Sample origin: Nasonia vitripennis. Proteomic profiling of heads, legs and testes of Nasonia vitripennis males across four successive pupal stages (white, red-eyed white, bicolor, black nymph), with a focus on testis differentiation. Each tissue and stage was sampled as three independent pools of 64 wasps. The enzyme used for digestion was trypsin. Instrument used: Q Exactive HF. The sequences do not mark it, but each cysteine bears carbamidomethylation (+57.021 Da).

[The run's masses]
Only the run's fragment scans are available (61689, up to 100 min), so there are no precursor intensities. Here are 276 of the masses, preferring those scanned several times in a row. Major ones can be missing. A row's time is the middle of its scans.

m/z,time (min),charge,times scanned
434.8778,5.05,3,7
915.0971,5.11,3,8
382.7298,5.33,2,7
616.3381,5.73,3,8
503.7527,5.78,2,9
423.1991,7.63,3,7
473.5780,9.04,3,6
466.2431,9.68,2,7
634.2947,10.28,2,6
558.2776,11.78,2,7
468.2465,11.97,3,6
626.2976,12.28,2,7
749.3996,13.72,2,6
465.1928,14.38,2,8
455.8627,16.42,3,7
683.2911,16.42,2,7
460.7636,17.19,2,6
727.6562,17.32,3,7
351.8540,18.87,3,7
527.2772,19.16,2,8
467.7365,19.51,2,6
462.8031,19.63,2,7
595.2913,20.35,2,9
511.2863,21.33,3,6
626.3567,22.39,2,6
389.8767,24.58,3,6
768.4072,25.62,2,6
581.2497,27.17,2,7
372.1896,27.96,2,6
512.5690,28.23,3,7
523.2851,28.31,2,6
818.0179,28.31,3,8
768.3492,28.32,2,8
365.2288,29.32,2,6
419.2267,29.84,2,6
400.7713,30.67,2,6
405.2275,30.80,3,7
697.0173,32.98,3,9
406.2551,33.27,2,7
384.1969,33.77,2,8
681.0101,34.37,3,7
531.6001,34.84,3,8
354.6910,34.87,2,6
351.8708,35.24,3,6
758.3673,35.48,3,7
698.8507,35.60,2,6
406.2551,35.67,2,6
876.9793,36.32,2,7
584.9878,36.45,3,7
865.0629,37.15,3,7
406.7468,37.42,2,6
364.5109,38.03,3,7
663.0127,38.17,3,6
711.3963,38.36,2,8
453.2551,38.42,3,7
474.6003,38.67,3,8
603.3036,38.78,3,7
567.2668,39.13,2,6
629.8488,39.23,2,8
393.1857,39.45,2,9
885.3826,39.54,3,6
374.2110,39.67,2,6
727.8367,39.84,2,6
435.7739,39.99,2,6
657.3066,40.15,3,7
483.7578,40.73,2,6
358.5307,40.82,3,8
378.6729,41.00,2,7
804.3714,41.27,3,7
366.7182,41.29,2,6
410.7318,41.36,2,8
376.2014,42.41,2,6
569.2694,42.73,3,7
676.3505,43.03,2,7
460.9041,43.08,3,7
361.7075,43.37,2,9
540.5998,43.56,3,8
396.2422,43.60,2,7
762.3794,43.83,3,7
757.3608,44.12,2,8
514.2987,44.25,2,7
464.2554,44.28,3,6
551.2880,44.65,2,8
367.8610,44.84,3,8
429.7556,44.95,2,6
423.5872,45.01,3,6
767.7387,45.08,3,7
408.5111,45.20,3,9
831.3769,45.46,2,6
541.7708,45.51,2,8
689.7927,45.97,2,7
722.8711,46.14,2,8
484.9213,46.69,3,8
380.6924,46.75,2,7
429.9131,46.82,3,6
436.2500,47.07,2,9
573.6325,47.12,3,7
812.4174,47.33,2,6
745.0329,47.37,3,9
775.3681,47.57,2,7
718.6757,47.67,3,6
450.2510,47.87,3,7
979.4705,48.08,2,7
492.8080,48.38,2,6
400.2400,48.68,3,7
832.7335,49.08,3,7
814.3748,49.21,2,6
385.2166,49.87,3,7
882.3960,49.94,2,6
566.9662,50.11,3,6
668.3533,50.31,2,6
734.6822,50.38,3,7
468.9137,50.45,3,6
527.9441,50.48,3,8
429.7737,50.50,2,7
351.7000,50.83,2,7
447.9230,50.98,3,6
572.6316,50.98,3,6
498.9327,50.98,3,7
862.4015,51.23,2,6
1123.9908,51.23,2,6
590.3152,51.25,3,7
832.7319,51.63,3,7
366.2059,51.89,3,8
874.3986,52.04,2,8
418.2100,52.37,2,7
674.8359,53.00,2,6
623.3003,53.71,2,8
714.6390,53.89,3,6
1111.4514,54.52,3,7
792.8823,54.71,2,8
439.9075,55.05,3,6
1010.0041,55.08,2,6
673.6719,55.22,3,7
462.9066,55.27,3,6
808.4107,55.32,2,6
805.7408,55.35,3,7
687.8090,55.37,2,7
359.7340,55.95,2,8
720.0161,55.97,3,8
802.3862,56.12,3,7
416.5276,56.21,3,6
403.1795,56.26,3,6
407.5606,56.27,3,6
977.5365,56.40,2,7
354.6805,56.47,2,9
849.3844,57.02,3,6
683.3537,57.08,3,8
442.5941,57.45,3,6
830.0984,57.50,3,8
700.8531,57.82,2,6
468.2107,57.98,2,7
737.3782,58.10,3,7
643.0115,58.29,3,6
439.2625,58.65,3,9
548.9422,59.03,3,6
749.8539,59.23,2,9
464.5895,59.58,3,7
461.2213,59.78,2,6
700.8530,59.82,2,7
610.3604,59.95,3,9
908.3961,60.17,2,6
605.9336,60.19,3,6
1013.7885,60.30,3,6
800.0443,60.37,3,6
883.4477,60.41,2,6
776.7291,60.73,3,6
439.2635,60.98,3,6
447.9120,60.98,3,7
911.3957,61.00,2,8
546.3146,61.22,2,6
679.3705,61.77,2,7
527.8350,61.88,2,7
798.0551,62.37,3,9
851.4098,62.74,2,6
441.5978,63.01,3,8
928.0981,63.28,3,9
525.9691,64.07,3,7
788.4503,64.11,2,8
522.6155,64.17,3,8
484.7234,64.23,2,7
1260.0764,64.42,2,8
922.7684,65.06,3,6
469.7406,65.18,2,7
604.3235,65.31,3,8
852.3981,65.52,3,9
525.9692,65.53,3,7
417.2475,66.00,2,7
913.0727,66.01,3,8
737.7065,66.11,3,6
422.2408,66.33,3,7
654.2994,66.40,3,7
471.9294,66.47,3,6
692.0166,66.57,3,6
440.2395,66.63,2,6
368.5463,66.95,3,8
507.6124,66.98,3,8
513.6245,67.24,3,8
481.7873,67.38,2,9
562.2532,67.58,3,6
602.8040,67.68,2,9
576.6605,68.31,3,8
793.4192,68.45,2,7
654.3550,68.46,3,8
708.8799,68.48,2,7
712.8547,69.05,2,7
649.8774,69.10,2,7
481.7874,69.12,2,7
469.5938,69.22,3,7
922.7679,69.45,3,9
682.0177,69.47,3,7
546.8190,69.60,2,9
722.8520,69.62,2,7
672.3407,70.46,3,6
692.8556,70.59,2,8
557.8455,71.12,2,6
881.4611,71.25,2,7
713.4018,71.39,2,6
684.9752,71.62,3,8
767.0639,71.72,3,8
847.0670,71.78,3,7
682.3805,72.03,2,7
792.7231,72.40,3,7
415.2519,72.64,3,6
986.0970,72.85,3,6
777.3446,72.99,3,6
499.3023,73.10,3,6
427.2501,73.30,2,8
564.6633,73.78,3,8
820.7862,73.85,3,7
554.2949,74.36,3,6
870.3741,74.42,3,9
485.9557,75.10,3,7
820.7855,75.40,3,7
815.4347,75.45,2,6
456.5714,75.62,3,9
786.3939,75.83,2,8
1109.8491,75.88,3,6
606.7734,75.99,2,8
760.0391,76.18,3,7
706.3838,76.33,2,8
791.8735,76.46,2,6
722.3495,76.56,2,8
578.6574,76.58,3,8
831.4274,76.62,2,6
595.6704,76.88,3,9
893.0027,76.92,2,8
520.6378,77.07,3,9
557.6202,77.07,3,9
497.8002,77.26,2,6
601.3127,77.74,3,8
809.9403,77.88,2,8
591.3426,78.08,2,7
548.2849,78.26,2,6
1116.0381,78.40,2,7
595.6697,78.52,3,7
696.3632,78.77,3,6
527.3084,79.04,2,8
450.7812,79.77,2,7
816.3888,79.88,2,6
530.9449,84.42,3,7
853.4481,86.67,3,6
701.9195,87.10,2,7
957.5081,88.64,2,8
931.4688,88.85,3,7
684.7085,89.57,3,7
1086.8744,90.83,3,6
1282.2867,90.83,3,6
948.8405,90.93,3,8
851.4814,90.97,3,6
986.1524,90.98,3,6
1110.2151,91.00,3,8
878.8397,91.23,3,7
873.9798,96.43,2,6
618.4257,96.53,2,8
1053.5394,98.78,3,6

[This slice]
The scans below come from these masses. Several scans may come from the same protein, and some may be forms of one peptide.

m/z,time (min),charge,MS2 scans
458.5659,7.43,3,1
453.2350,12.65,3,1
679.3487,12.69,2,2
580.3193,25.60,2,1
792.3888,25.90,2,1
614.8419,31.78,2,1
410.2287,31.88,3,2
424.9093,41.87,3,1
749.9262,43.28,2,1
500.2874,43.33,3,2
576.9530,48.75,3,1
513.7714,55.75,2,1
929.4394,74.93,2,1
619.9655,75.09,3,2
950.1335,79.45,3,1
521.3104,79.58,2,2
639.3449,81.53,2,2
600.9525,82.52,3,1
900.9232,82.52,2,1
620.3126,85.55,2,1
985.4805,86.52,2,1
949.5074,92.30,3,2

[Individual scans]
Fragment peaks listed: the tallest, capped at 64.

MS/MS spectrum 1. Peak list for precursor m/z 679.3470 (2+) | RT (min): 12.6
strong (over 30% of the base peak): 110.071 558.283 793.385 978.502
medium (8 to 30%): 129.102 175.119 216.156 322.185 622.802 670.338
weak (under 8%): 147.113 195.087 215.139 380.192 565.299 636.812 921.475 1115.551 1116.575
Putative IDs:
* IEHGKGEMTVTR | 99%
From: Electron transfer flavoprotein subunit beta (100114751, A0A7M7G9M9)
What each peak is: 110.07 Imm-H; 175.12 y1; 195.09 internal HG; 215.14 a2; 380.19 b3; 558.28 y10++; 565.30 b5; 622.80 y11++; 670.34 precursor-H2O++; 793.39 y7; 921.48 y8; 978.50 y9; 1115.55 y10

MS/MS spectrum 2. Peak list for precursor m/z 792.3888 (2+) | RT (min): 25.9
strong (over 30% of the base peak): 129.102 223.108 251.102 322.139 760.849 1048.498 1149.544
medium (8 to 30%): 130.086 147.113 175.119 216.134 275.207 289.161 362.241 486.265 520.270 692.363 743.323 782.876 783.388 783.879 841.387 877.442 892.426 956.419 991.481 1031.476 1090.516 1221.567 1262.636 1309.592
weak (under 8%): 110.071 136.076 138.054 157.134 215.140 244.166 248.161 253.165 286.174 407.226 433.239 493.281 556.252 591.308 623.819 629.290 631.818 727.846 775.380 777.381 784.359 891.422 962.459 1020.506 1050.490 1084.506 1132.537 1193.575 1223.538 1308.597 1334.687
Putative IDs:
* SYAITGNGQTASNATK | 99%
From: LIM zinc-binding domain-containing protein (A0A7M7QZM5)
What each peak is: 129.10 y1-H2O; 130.09 y1-NH3; 136.08 Imm-Y; 147.11 y1; 215.14 internal IT; 223.11 a2; 248.16 y2; 251.10 b2; 286.17 internal AIT; 322.14 b3; 433.24 y4; 520.27 y5; 591.31 y6; 631.82 y13++; 692.36 y7; 783.39 precursor-H2O++; 783.88 precursor-NH3++; 877.44 y9; 892.43 b9; 991.48 y10; 1031.48 y11-NH3; 1048.50 y11; 1132.54 y12-NH3; 1149.54 y12; 1262.64 y13

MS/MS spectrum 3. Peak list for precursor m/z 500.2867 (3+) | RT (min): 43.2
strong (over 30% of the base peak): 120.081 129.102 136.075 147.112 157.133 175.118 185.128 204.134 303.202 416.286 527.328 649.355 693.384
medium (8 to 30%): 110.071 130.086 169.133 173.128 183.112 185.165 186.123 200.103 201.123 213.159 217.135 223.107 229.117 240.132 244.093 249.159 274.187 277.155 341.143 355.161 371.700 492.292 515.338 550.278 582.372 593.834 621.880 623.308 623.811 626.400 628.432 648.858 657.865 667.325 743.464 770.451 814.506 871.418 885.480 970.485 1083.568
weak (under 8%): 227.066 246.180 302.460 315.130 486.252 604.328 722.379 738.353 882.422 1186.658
Putative IDs:
* LAQDEKADLVIVGK | 99%
From: Electron transfer flavoprotein subunit beta (100114751, A0A7M7G9M9)
What each peak is: 129.10 y1-H2O; 130.09 y1-NH3; 147.11 y1; 157.13 a2; 185.13 b2; 185.17 internal LV-CO; 186.12 y2-H2O; 200.10 internal AQ; 201.12 internal DL-CO; 204.13 y2; 213.16 internal LV; 229.12 internal DL; 244.09 internal QD; 303.20 y3; 315.13 internal AQD; 416.29 y4; 593.83 y11++; 628.43 y6; 648.86 y12-H2O++; 649.36 y12-NH3++; 657.87 y12++; 693.38 y13++; 743.46 y7; 814.51 y8; 871.42 b8; 1083.57 b10; 1186.66 y11

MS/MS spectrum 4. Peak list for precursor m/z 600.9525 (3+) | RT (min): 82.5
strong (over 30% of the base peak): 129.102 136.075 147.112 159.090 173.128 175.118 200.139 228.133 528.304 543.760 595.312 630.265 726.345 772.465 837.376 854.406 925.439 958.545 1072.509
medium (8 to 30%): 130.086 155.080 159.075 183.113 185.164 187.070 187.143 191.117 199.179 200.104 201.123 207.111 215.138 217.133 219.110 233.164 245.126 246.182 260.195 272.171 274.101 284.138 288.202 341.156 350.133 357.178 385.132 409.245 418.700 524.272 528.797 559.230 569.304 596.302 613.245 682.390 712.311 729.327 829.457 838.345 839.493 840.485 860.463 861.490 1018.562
Putative IDs:
* NLESDAVFAQMADYVK | 99%
From: Peroxisomal multifunctional enzyme type 2 (100123018, A0A7M7G8S9)
What each peak is: 129.10 y1-H2O; 130.09 y1-NH3; 136.08 Imm-Y; 147.11 y1; 159.08 internal DA-CO; 187.07 internal DA; 191.12 internal FA-CO; 200.10 internal AQ; 200.14 a2; 219.11 internal FA; 228.13 b2; 246.18 y2; 274.10 internal SDA; 350.13 internal ADY; 357.18 b3; 409.25 y3; 418.70 y7-H2O++; 524.27 y4; 559.23 b5; 595.31 y5; 613.25 b6-NH3; 630.27 b6; 712.31 b7-NH3; 726.35 y6; 729.33 b7; 837.38 y7-NH3; 854.41 y7; 925.44 y8; 1072.51 y9

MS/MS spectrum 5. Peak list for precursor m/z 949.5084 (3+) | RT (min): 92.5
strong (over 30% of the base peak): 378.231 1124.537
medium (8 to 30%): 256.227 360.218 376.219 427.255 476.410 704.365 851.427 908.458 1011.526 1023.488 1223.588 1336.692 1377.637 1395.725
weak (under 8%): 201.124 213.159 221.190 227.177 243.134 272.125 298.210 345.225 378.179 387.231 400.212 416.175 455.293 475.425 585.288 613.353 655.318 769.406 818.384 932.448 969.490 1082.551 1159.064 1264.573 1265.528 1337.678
Putative IDs: unassigned

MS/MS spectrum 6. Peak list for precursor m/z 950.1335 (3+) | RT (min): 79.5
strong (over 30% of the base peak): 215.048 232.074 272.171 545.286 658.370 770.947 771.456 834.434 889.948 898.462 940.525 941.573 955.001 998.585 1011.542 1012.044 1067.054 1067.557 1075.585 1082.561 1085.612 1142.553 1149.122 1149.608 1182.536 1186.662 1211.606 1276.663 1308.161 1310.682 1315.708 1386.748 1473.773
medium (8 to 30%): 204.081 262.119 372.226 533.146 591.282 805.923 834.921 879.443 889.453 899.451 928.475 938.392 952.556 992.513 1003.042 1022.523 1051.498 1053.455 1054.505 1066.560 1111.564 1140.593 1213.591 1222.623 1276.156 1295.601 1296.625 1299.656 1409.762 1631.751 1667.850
Putative IDs:
* ACGNM[Oxidation]FQLLQGHSAETSGGLLICLPR as its M+2 isotope | 99%
From: Selenide, water dikinase (A0A7M7TD90)
What each peak is: 204.08 a2; 232.07 b2; 272.17 y2; 533.15 b5-NH3; 545.29 y4; 658.37 y5; 771.46 y6; 805.92 y15++; 834.43 y16++; 889.45 y17-H2O++; 889.95 y17-NH3++; 898.46 y17++; 938.39 b8; 941.57 y8; 955.00 y18++; 998.59 y9; 1003.04 y19-NH3++; 1011.54 y19++; 1012.04 y19++ isotope; 1066.56 y20-H2O++; 1067.05 y20-NH3++; 1067.56 y20-NH3++ isotope; 1075.59 y20++; 1085.61 y10; 1140.59 y21-NH3++; 1142.55 b22-H2O++; 1149.12 y21++; 1186.66 y11; 1222.62 y22++; 1276.16 y24-CH4SO++; 1276.66 y24-CH4SO++ isotope; 1299.66 y24-NH3++; 1308.16 y24++; 1315.71 y12; 1386.75 y13; 1473.77 y14; 1667.85 y16

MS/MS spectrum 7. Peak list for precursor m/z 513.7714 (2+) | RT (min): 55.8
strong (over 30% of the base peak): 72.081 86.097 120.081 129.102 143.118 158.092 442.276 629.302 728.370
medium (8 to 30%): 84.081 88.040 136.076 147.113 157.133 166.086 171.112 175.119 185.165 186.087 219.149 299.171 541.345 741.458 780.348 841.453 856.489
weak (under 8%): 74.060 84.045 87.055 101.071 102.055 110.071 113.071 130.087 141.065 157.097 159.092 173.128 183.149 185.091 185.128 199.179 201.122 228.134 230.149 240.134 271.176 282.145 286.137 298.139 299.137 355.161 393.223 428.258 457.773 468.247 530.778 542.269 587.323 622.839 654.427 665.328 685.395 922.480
Putative IDs:
* NALVSFGYR | 99%
From: Programmed cell death protein 6 (100118174, A0A7M7Q6B5)
What each peak is: 72.08 Imm-V; 86.10 Imm-L/I; 87.06 a1; 120.08 Imm-F; 136.08 Imm-Y; 157.13 internal AL-CO; 158.09 a2; 175.12 y1; 185.13 internal AL; 186.09 b2; 271.18 a3; 282.15 b3-NH3; 299.17 b3; 468.25 b5-NH3; 542.27 y4; 629.30 y5; 728.37 y6; 841.45 y7
Apparently also in the isolation window: AVDSLVPIGR (2+), giving 171.11 b2; 286.14 b3; 442.28 y4; 541.35 y5; 654.43 y6; 741.46 y7; 856.49 y8

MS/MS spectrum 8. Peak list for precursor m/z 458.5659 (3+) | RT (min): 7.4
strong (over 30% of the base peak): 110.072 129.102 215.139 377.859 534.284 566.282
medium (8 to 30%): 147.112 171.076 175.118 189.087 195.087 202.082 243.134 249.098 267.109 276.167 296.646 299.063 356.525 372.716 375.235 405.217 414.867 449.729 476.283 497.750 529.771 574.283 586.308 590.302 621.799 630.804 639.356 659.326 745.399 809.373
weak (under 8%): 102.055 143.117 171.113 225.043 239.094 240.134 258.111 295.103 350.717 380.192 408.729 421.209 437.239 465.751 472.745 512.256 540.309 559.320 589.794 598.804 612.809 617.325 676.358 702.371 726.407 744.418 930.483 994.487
Against scan 1, this peptide measures about 16.00 Da heavier. Shared peaks include scan 1's b3 and y1. Moved by the same mass, divided by the ion's charge: scan 1's y7 to 809.37, y9 to 994.49, y10++ to 566.28, y11++ to 630.80.
Putative IDs:
* IEHGKGEM[Oxidation]TVTR | 99%
From: Electron transfer flavoprotein subunit beta (100114751, A0A7M7G9M9)
What each peak is: 102.06 Imm-E; 110.07 Imm-H; 175.12 y1; 215.14 a2; 243.13 b2; 276.17 y2; 375.24 y3; 377.86 y10+++; 380.19 b3; 465.75 y9-CH4SO++; 476.28 y4; 497.75 y9++; 534.28 y10-CH4SO++; 559.32 y5-CH4SO; 566.28 y10++; 598.80 y11-CH4SO++; 621.80 y11-H2O++; 630.80 y11++; 809.37 y7; 994.49 y9

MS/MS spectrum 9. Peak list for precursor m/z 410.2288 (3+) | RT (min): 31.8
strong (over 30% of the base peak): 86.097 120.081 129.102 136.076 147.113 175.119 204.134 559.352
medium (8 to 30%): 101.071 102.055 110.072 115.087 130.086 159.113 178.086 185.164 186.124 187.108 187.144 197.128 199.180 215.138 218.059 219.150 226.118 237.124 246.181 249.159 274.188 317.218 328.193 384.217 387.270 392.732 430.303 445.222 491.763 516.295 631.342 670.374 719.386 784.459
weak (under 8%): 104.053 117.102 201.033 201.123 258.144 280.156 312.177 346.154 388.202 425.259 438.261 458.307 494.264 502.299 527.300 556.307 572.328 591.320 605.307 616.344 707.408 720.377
Putative IDs:
* GCKVPQEILGK | 99%
From: Selenide, water dikinase (A0A7M7TD90)
What each peak is: 86.10 Imm-L/I; 101.07 Imm-Q; 102.06 Imm-E; 129.10 y1-H2O; 130.09 y1-NH3; 147.11 y1; 159.11 y3++; 186.12 y2-H2O; 187.11 y2-NH3; 204.13 y2; 218.06 b2; 317.22 y3; 346.15 b3; 384.22 y7-NH3++; 388.20 internal CKV; 392.73 y7++; 430.30 y4; 445.22 b4; 670.37 y6-NH3; 784.46 y7

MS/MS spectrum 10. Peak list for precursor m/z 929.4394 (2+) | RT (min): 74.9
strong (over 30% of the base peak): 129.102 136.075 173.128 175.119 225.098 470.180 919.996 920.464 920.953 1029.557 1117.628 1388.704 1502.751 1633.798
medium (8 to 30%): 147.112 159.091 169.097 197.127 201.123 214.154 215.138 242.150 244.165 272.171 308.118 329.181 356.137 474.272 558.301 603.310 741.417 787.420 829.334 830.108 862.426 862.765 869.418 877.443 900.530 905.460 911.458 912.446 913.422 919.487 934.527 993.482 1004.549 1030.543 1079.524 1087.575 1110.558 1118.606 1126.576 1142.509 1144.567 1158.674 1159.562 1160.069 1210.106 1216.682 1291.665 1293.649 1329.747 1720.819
Putative IDs:
* HSMNPFDEIAIEEAVR | 99%
From: Electron transfer flavoprotein subunit beta (100114751, A0A7M7G9M9)
What each peak is: 175.12 y1; 225.10 b2; 356.14 b3; 470.18 b4; 474.27 y4; 603.31 y5; 787.42 y7; 829.33 b7; 900.53 y8; 1029.56 y9; 1126.58 y10-H2O; 1142.51 b10; 1144.57 y10; 1291.67 y11; 1388.70 y12; 1502.75 y13; 1633.80 y14; 1720.82 y15

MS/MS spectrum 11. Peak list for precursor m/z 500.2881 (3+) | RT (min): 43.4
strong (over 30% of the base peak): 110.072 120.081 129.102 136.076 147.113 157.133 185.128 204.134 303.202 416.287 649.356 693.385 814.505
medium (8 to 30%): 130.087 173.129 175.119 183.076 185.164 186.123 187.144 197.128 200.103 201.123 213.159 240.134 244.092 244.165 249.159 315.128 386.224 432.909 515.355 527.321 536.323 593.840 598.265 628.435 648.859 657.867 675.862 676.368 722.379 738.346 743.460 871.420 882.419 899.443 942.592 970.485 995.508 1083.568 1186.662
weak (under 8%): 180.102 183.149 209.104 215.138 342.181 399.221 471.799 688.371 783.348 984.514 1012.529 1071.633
The same precursor as scan 3 and at about the same time. Recurring here: that scan's y4, y6, y7, y8, y11, y11++, y12++ and y13++.
Putative IDs:
* LAQDEKADLVIVGK | 99%
From: Electron transfer flavoprotein subunit beta (100114751, A0A7M7G9M9)
What each peak is: 129.10 y1-H2O; 130.09 y1-NH3; 147.11 y1; 157.13 a2; 185.13 b2; 185.16 internal LV-CO; 186.12 y2-H2O; 200.10 internal AQ; 204.13 y2; 213.16 internal LV; 244.09 internal QD; 303.20 y3; 315.13 internal AQD; 399.22 internal ADLV; 416.29 y4; 471.80 y9++; 515.36 y5; 527.32 y10-H2O++; 536.32 y10++; 593.84 y11++; 628.44 y6; 648.86 y12-H2O++; 649.36 y12-NH3++; 657.87 y12++; 693.39 y13++; 743.46 y7; 814.51 y8; 871.42 b8; 942.59 y9; 1071.63 y10; 1083.57 b10; 1186.66 y11

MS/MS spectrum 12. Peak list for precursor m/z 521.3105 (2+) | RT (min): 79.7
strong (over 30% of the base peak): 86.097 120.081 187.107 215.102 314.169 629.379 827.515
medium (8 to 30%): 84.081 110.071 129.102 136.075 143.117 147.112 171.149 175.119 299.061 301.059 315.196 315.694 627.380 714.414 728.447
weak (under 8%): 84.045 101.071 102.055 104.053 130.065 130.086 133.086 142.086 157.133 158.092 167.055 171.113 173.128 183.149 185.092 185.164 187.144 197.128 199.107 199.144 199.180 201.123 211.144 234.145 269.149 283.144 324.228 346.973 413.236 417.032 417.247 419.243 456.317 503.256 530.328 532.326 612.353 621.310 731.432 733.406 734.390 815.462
Putative IDs:
* DVVVPLIMR | 99%
From: Selenide, water dikinase (A0A7M7TD90)
What each peak is: 86.10 Imm-L/I; 104.05 Imm-M; 158.09 y1-NH3; 171.15 internal VV-CO; 175.12 y1; 183.15 internal PL-CO; 187.11 a2; 197.13 internal VP; 199.14 internal VV; 211.14 internal PL; 215.10 b2; 314.17 b3; 315.20 y5++; 324.23 internal PLI; 413.24 b4; 419.24 y3; 532.33 y4; 612.35 y5-NH3; 629.38 y5; 728.45 y6; 827.52 y7

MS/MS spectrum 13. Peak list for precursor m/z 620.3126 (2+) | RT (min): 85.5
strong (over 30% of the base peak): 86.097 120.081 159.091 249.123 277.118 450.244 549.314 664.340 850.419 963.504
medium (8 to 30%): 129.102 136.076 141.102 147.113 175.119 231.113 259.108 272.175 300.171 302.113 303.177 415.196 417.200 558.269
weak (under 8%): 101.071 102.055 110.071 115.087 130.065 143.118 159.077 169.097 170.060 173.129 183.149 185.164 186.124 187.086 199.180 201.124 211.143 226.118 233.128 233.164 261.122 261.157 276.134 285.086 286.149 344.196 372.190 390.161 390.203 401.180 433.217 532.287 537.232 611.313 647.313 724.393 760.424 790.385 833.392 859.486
Putative IDs:
* EFLWDVFQR | 99%
From: Programmed cell death protein 6 (100118174, A0A7M7Q6B5)
What each peak is: 86.10 Imm-L/I; 101.07 Imm-Q; 102.06 a1; 120.08 Imm-F; 159.09 Imm-W; 175.12 y1; 233.16 internal FL-CO; 249.12 a2; 259.11 b2-H2O; 261.16 internal FL; 272.18 internal LW-CO; 276.13 internal FQ; 277.12 b2; 286.15 y2-NH3; 300.17 internal LW; 302.11 internal WD; 303.18 y2; 372.19 b3-H2O; 390.20 b3; 401.18 internal WDV; 415.20 internal LWD; 417.20 y6-NH3++; 433.22 y3-NH3; 450.24 y3; 532.29 y4-NH3; 549.31 y4; 558.27 b4-H2O; 647.31 y5-NH3; 664.34 y5; 833.39 y6-NH3; 850.42 y6; 963.50 y7

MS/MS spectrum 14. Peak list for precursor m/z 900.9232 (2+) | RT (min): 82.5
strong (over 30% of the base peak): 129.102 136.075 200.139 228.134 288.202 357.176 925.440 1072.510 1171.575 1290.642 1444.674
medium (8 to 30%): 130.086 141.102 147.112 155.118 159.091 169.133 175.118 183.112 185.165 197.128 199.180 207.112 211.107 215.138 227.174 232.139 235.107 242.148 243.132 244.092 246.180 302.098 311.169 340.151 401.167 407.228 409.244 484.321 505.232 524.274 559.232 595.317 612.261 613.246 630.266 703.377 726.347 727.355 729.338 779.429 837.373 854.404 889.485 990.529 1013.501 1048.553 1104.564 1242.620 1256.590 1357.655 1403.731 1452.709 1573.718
The same neutral mass as scan 4, at another charge and at about the same time. The peaks in common include scan 4's y1, y2, y3, y4, y6, y7, y8 and y9.
Putative IDs:
* NLESDAVFAQMADYVK | 99%
From: Peroxisomal multifunctional enzyme type 2 (100123018, A0A7M7G8S9)
What each peak is: 129.10 y1-H2O; 130.09 y1-NH3; 136.08 Imm-Y; 147.11 y1; 200.14 a2; 211.11 b2-NH3; 215.14 internal LE-CO; 228.13 b2; 243.13 internal LE; 246.18 y2; 340.15 b3-NH3; 357.18 b3; 409.24 y3; 524.27 y4; 559.23 b5; 612.26 b6-H2O; 613.25 b6-NH3; 630.27 b6; 726.35 y6; 729.34 b7; 837.37 y7-NH3; 854.40 y7; 925.44 y8; 1072.51 y9; 1171.58 y10; 1242.62 y11; 1357.66 y12; 1444.67 y13; 1573.72 y14

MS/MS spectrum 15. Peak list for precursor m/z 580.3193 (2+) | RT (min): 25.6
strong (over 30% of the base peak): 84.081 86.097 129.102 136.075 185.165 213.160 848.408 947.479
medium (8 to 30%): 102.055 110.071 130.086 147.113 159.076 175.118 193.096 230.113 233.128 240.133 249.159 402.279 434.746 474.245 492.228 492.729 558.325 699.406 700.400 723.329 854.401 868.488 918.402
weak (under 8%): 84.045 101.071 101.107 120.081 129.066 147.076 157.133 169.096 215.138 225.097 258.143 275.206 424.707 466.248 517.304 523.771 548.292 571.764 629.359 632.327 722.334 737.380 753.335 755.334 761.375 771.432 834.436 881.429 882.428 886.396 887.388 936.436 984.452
Putative IDs:
* LVVSEDDVRK | 99%
From: Selenide, water dikinase (A0A7M7TD90)
What each peak is: 84.05 Imm-E-H2O; 84.08 Imm-K-NH3; 86.10 Imm-L/I; 101.11 Imm-K; 102.06 Imm-E; 129.10 y1-H2O; 130.09 y1-NH3; 147.11 y1; 185.17 a2; 213.16 b2; 402.28 y3; 424.71 y7++; 474.25 y8++; 517.30 y4; 523.77 y9++; 632.33 y5; 761.38 y6; 848.41 y7; 947.48 y8

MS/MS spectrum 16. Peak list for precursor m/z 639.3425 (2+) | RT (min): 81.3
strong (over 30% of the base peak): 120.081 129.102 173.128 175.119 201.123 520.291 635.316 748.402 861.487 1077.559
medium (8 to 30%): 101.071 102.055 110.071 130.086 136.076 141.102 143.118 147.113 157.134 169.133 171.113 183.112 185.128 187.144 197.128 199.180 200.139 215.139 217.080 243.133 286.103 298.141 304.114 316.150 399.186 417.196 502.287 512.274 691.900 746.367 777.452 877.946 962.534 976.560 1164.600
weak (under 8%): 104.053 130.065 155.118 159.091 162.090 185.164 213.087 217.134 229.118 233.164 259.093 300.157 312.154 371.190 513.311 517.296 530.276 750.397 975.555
Putative IDs:
* LSDTIIDTLMR | 99%
From: Programmed cell death protein 6 (100118174, A0A7M7Q6B5)
What each peak is: 104.05 Imm-M; 173.13 a2; 175.12 y1; 183.11 b2-H2O; 187.14 internal TI-CO; 197.13 internal TI-H2O; 201.12 b2; 215.14 internal TI; 217.08 internal DT; 229.12 internal ID; 286.10 internal SDT-H2O; 298.14 b3-H2O; 304.11 internal SDT; 316.15 b3; 399.19 b4-H2O; 417.20 b4; 502.29 a5; 512.27 b5-H2O; 520.29 y4; 530.28 b5; 635.32 y5; 748.40 y6; 861.49 y7; 962.53 y8; 1077.56 y9; 1164.60 y10

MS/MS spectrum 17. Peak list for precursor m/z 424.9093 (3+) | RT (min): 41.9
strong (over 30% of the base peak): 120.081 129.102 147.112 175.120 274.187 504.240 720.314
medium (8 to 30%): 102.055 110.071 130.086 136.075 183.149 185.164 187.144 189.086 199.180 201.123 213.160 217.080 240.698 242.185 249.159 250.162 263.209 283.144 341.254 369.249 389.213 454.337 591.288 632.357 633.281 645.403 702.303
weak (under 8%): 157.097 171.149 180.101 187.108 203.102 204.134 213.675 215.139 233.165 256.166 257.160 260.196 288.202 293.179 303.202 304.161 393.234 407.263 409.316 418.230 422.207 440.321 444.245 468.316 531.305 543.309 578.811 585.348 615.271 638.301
Putative IDs:
* IKLVVSEDDVR | 98%
From: Selenide, water dikinase (A0A7M7TD90)
What each peak is: 102.06 Imm-E; 175.12 y1; 242.19 b2; 257.16 y2-NH3; 274.19 y2; 341.25 internal KLV; 389.21 y3; 440.32 internal KLVV; 454.34 b4; 504.24 y4; 615.27 y5-H2O; 633.28 y5; 702.30 y6-H2O; 720.31 y6

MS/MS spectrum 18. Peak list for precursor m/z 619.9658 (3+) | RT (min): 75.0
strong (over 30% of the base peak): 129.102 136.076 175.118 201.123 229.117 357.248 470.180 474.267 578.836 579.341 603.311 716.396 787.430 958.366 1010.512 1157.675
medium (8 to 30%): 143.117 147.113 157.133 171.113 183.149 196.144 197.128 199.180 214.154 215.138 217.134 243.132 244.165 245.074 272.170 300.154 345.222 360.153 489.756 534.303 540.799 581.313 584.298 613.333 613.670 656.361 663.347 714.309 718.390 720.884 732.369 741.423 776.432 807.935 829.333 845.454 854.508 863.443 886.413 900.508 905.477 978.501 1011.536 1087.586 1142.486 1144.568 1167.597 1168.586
Same neutral mass as scan 10, at another charge and at about the same time. Shared peaks include that scan's b4, b7, b10, y1, y4, y5, y7 and y10.
Putative IDs:
* HSMNPFDEIAIEEAVR | 99%
From: Electron transfer flavoprotein subunit beta (100114751, A0A7M7G9M9)
What each peak is: 175.12 y1; 300.15 internal EAV; 345.22 y3; 360.15 internal PFD; 470.18 b4; 474.27 y4; 603.31 y5; 714.31 b6; 716.40 y6; 787.43 y7; 829.33 b7; 900.51 y8; 958.37 b8; 1011.54 y9-H2O; 1142.49 b10; 1144.57 y10

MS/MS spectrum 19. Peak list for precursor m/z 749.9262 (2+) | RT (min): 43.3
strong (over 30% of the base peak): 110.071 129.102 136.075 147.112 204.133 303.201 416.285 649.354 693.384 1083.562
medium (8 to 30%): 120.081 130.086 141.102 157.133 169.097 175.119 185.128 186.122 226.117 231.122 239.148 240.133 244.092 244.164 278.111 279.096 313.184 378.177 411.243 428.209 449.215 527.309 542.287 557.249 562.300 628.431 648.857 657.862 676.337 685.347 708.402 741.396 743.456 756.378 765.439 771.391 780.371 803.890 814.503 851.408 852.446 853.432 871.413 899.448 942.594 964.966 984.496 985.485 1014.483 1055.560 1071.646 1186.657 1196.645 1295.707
Same neutral mass as scan 3, at another charge and at about the same time. Recurring here: that scan's y3, y4, y6, y7, y8, y11, y12++ and y13++.
Putative IDs:
* LAQDEKADLVIVGK | 99%
From: Electron transfer flavoprotein subunit beta (100114751, A0A7M7G9M9)
What each peak is: 129.10 y1-H2O; 130.09 y1-NH3; 147.11 y1; 157.13 a2; 185.13 b2; 186.12 y2-H2O; 204.13 y2; 244.09 internal QD; 303.20 y3; 313.18 b3; 416.29 y4; 428.21 b4; 527.31 y10-H2O++; 542.29 b10++; 557.25 b5; 628.43 y6; 648.86 y12-H2O++; 649.35 y12-NH3++; 657.86 y12++; 685.35 b6; 693.38 y13++; 741.40 precursor-NH3++; 743.46 y7; 756.38 b7; 814.50 y8; 871.41 b8; 942.59 y9; 984.50 b9; 1055.56 a10; 1071.65 y10; 1083.56 b10; 1186.66 y11; 1196.65 b11; 1295.71 b12

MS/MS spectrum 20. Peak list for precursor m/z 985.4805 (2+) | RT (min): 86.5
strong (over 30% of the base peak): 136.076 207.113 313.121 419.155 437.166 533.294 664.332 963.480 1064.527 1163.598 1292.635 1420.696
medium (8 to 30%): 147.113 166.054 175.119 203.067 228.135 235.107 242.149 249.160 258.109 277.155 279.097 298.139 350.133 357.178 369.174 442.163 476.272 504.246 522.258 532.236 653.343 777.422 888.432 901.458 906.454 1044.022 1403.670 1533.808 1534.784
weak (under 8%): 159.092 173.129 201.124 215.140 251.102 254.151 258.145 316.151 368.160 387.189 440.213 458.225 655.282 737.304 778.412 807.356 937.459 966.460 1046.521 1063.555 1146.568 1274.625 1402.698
Putative IDs:
* AYDSIQEVTGEIMGSLEK | 90%
From: Peroxisomal multifunctional enzyme type 2 (100123018, A0A7M7G8S9)
What each peak is: 136.08 Imm-Y; 147.11 y1; 173.13 internal SI-CO; 201.12 internal SI; 203.07 internal DS; 207.11 a2; 235.11 b2; 242.15 internal IQ; 251.10 internal YD-CO; 258.11 internal QE; 258.15 y2-H2O; 279.10 internal YD; 298.14 internal DSI-H2O; 316.15 internal DSI; 350.13 b3; 357.18 internal QEV; 387.19 internal EVTG; 419.16 b4-H2O; 437.17 b4; 458.23 internal SIQE; 476.27 y4; 532.24 b5-H2O; 533.29 y5; 664.33 y6; 777.42 y7; 807.36 b7; 906.45 y8; 963.48 y9; 1046.52 y10-H2O; 1064.53 y10; 1146.57 y11-NH3; 1163.60 y11; 1274.63 y12-H2O; 1292.64 y12; 1402.70 y13-H2O; 1403.67 y13-NH3; 1420.70 y13

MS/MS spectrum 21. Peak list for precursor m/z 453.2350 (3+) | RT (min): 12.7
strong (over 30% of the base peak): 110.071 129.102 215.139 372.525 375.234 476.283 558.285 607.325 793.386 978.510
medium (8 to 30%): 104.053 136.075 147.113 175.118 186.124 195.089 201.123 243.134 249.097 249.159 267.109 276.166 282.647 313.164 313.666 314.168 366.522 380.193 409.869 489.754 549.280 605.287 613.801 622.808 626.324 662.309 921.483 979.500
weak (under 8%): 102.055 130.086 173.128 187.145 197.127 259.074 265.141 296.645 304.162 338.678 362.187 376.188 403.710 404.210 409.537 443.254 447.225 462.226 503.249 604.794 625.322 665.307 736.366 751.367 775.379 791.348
Same neutral mass as scan 1, in a different charge state and at about the same time. Recurring here: that scan's b3, y1, y7, y8, y9, y10++ and y11++.
Putative IDs:
* IEHGKGEMTVTR | 99%
From: Electron transfer flavoprotein subunit beta (100114751, A0A7M7G9M9)
What each peak is: 102.06 Imm-E; 104.05 Imm-M; 110.07 Imm-H; 173.13 internal TV-CO; 175.12 y1; 186.12 internal GK; 195.09 internal HG; 201.12 internal TV; 215.14 a2; 243.13 b2; 249.10 internal EH-H2O; 267.11 internal EH; 276.17 y2; 304.16 y5++; 372.53 y10+++; 375.23 y3; 376.19 b7++; 380.19 b3; 447.23 precursor-H2O+++; 476.28 y4; 489.75 y9++; 549.28 y10-H2O++; 558.29 y10++; 607.33 y5; 613.80 y11-H2O++; 622.81 y11++; 736.37 y6; 751.37 b7; 775.38 y7-H2O; 793.39 y7; 921.48 y8; 978.51 y9

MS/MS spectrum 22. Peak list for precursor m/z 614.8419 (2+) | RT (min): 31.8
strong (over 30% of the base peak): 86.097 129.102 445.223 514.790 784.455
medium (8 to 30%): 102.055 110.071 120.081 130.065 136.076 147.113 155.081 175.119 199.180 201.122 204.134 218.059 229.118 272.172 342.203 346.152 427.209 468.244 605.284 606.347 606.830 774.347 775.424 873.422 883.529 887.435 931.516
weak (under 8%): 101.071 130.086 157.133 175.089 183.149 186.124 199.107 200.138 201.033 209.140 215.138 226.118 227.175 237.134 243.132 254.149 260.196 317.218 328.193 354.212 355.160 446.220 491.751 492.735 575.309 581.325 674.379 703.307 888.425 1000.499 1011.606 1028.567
The same neutral mass as scan 9, in a different charge state and at about the same time. Shared peaks include that scan's b2, b3, b4, y1, y2, y3 and y7.
Putative IDs:
* GCKVPQEILGK | 99%
From: Selenide, water dikinase (A0A7M7TD90)
What each peak is: 86.10 Imm-L/I; 101.07 Imm-Q; 102.06 Imm-E; 129.10 y1-H2O; 130.09 y1-NH3; 147.11 y1; 186.12 y2-H2O; 204.13 y2; 218.06 b2; 317.22 y3; 346.15 b3; 355.16 internal PQE; 427.21 b4-H2O; 445.22 b4; 468.24 internal PQEI; 581.33 internal PQEIL; 784.46 y7; 883.53 y8

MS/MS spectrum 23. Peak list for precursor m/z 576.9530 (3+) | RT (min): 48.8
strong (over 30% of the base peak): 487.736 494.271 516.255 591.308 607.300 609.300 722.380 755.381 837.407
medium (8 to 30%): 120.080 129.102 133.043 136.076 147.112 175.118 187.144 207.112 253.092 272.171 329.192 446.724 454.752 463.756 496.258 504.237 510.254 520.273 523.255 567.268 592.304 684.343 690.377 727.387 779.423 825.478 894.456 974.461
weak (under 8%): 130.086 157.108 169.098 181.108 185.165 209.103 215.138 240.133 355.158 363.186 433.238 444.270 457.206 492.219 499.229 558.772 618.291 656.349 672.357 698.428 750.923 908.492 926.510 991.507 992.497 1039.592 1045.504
Putative IDs:
* RPFDPAAHDLDATFR | 99%
From: Selenide, water dikinase (A0A7M7TD90)
What each peak is: 120.08 Imm-F; 157.11 y1-H2O; 169.10 internal PA; 175.12 y1; 181.11 internal AH-CO; 209.10 internal AH; 240.13 internal PAA; 253.09 internal HD; 355.16 internal DPAA; 446.72 b8++; 457.21 internal PFDP; 487.74 y8++; 492.22 internal PAAHD; 494.27 y4; 499.23 b4-NH3; 504.24 b9++; 516.26 b4; 523.26 y9++; 558.77 y10++; 607.30 y11++; 609.30 y5; 618.29 b11++; 656.35 a6; 684.34 b6; 722.38 y6; 727.39 a7; 755.38 b7; 837.41 y7; 974.46 y8; 1045.50 y9
Apparently also in the isolation window: CPDGLVFSEK (2+), giving 147.11 y1; 363.19 y3; 510.25 y4; 779.42 y7; 894.46 y8; 991.51 y9

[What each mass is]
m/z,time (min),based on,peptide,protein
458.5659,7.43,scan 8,IEHGKGEM[Oxidation]TVTR,Electron transfer flavoprotein subunit beta (A0A7M7G9M9)
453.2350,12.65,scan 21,IEHGKGEMTVTR,Electron transfer flavoprotein subunit beta (A0A7M7G9M9)
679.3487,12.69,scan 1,IEHGKGEMTVTR,Electron transfer flavoprotein subunit beta (A0A7M7G9M9)
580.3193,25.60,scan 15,LVVSEDDVRK,"Selenide, water dikinase (A0A7M7TD90)"
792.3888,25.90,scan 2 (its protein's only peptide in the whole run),SYAITGNGQTASNATK,LIM zinc-binding domain-containing protein (A0A7M7QZM5) (rests on one peptide)
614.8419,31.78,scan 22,GCKVPQEILGK,"Selenide, water dikinase (A0A7M7TD90)"
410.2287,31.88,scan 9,GCKVPQEILGK,"Selenide, water dikinase (A0A7M7TD90)"
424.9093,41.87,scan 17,IKLVVSEDDVR,"Selenide, water dikinase (A0A7M7TD90)"
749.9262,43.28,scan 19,LAQDEKADLVIVGK,Electron transfer flavoprotein subunit beta (A0A7M7G9M9)
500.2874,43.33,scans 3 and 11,LAQDEKADLVIVGK,Electron transfer flavoprotein subunit beta (A0A7M7G9M9)
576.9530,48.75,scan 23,RPFDPAAHDLDATFR,"Selenide, water dikinase (A0A7M7TD90)"
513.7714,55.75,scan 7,NALVSFGYR,Programmed cell death protein 6 (A0A7M7Q6B5)
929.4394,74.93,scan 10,HSMNPFDEIAIEEAVR,Electron transfer flavoprotein subunit beta (A0A7M7G9M9)
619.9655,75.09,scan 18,HSMNPFDEIAIEEAVR,Electron transfer flavoprotein subunit beta (A0A7M7G9M9)
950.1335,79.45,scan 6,ACGNM[Oxidation]FQLLQGHSAETSGGLLICLPR as its M+2 isotope,"Selenide, water dikinase (A0A7M7TD90)"
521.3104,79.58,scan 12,DVVVPLIMR,"Selenide, water dikinase (A0A7M7TD90)"
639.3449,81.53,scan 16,LSDTIIDTLMR,Programmed cell death protein 6 (A0A7M7Q6B5)
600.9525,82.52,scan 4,NLESDAVFAQMADYVK,Peroxisomal multifunctional enzyme type 2 (A0A7M7G8S9)
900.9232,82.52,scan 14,NLESDAVFAQMADYVK,Peroxisomal multifunctional enzyme type 2 (A0A7M7G8S9)
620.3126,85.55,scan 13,EFLWDVFQR,Programmed cell death protein 6 (A0A7M7Q6B5)
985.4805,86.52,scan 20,AYDSIQEVTGEIMGSLEK,Peroxisomal multifunctional enzyme type 2 (A0A7M7G8S9)
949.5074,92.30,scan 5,not assigned,-

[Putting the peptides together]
- Scans 1, 3, 8, 10, 11, 18, 19 and 21: 3 peptides of Electron transfer flavoprotein subunit beta (100114751, A0A7M7G9M9). These scans cover residues 34-49, 109-122 and 151-162 of its 253 residues.
- Scans 4, 14 and 20: 2 peptides of Peroxisomal multifunctional enzyme type 2 (100123018, A0A7M7G8S9). These scans cover residues 286-303 and 609-624 of its 722 residues.
- Scans 6, 9, 12, 15, 17, 22 and 23: 6 peptides of Selenide, water dikinase (A0A7M7TD90). These scans cover residues 32-46, 57-67, 169-177, 255-266 and 336-361 of its 413 residues.
- Scans 7, 13 and 16: 3 peptides of Programmed cell death protein 6 (100118174, A0A7M7Q6B5). These scans cover residues 11-19 and 102-121 of its 177 residues.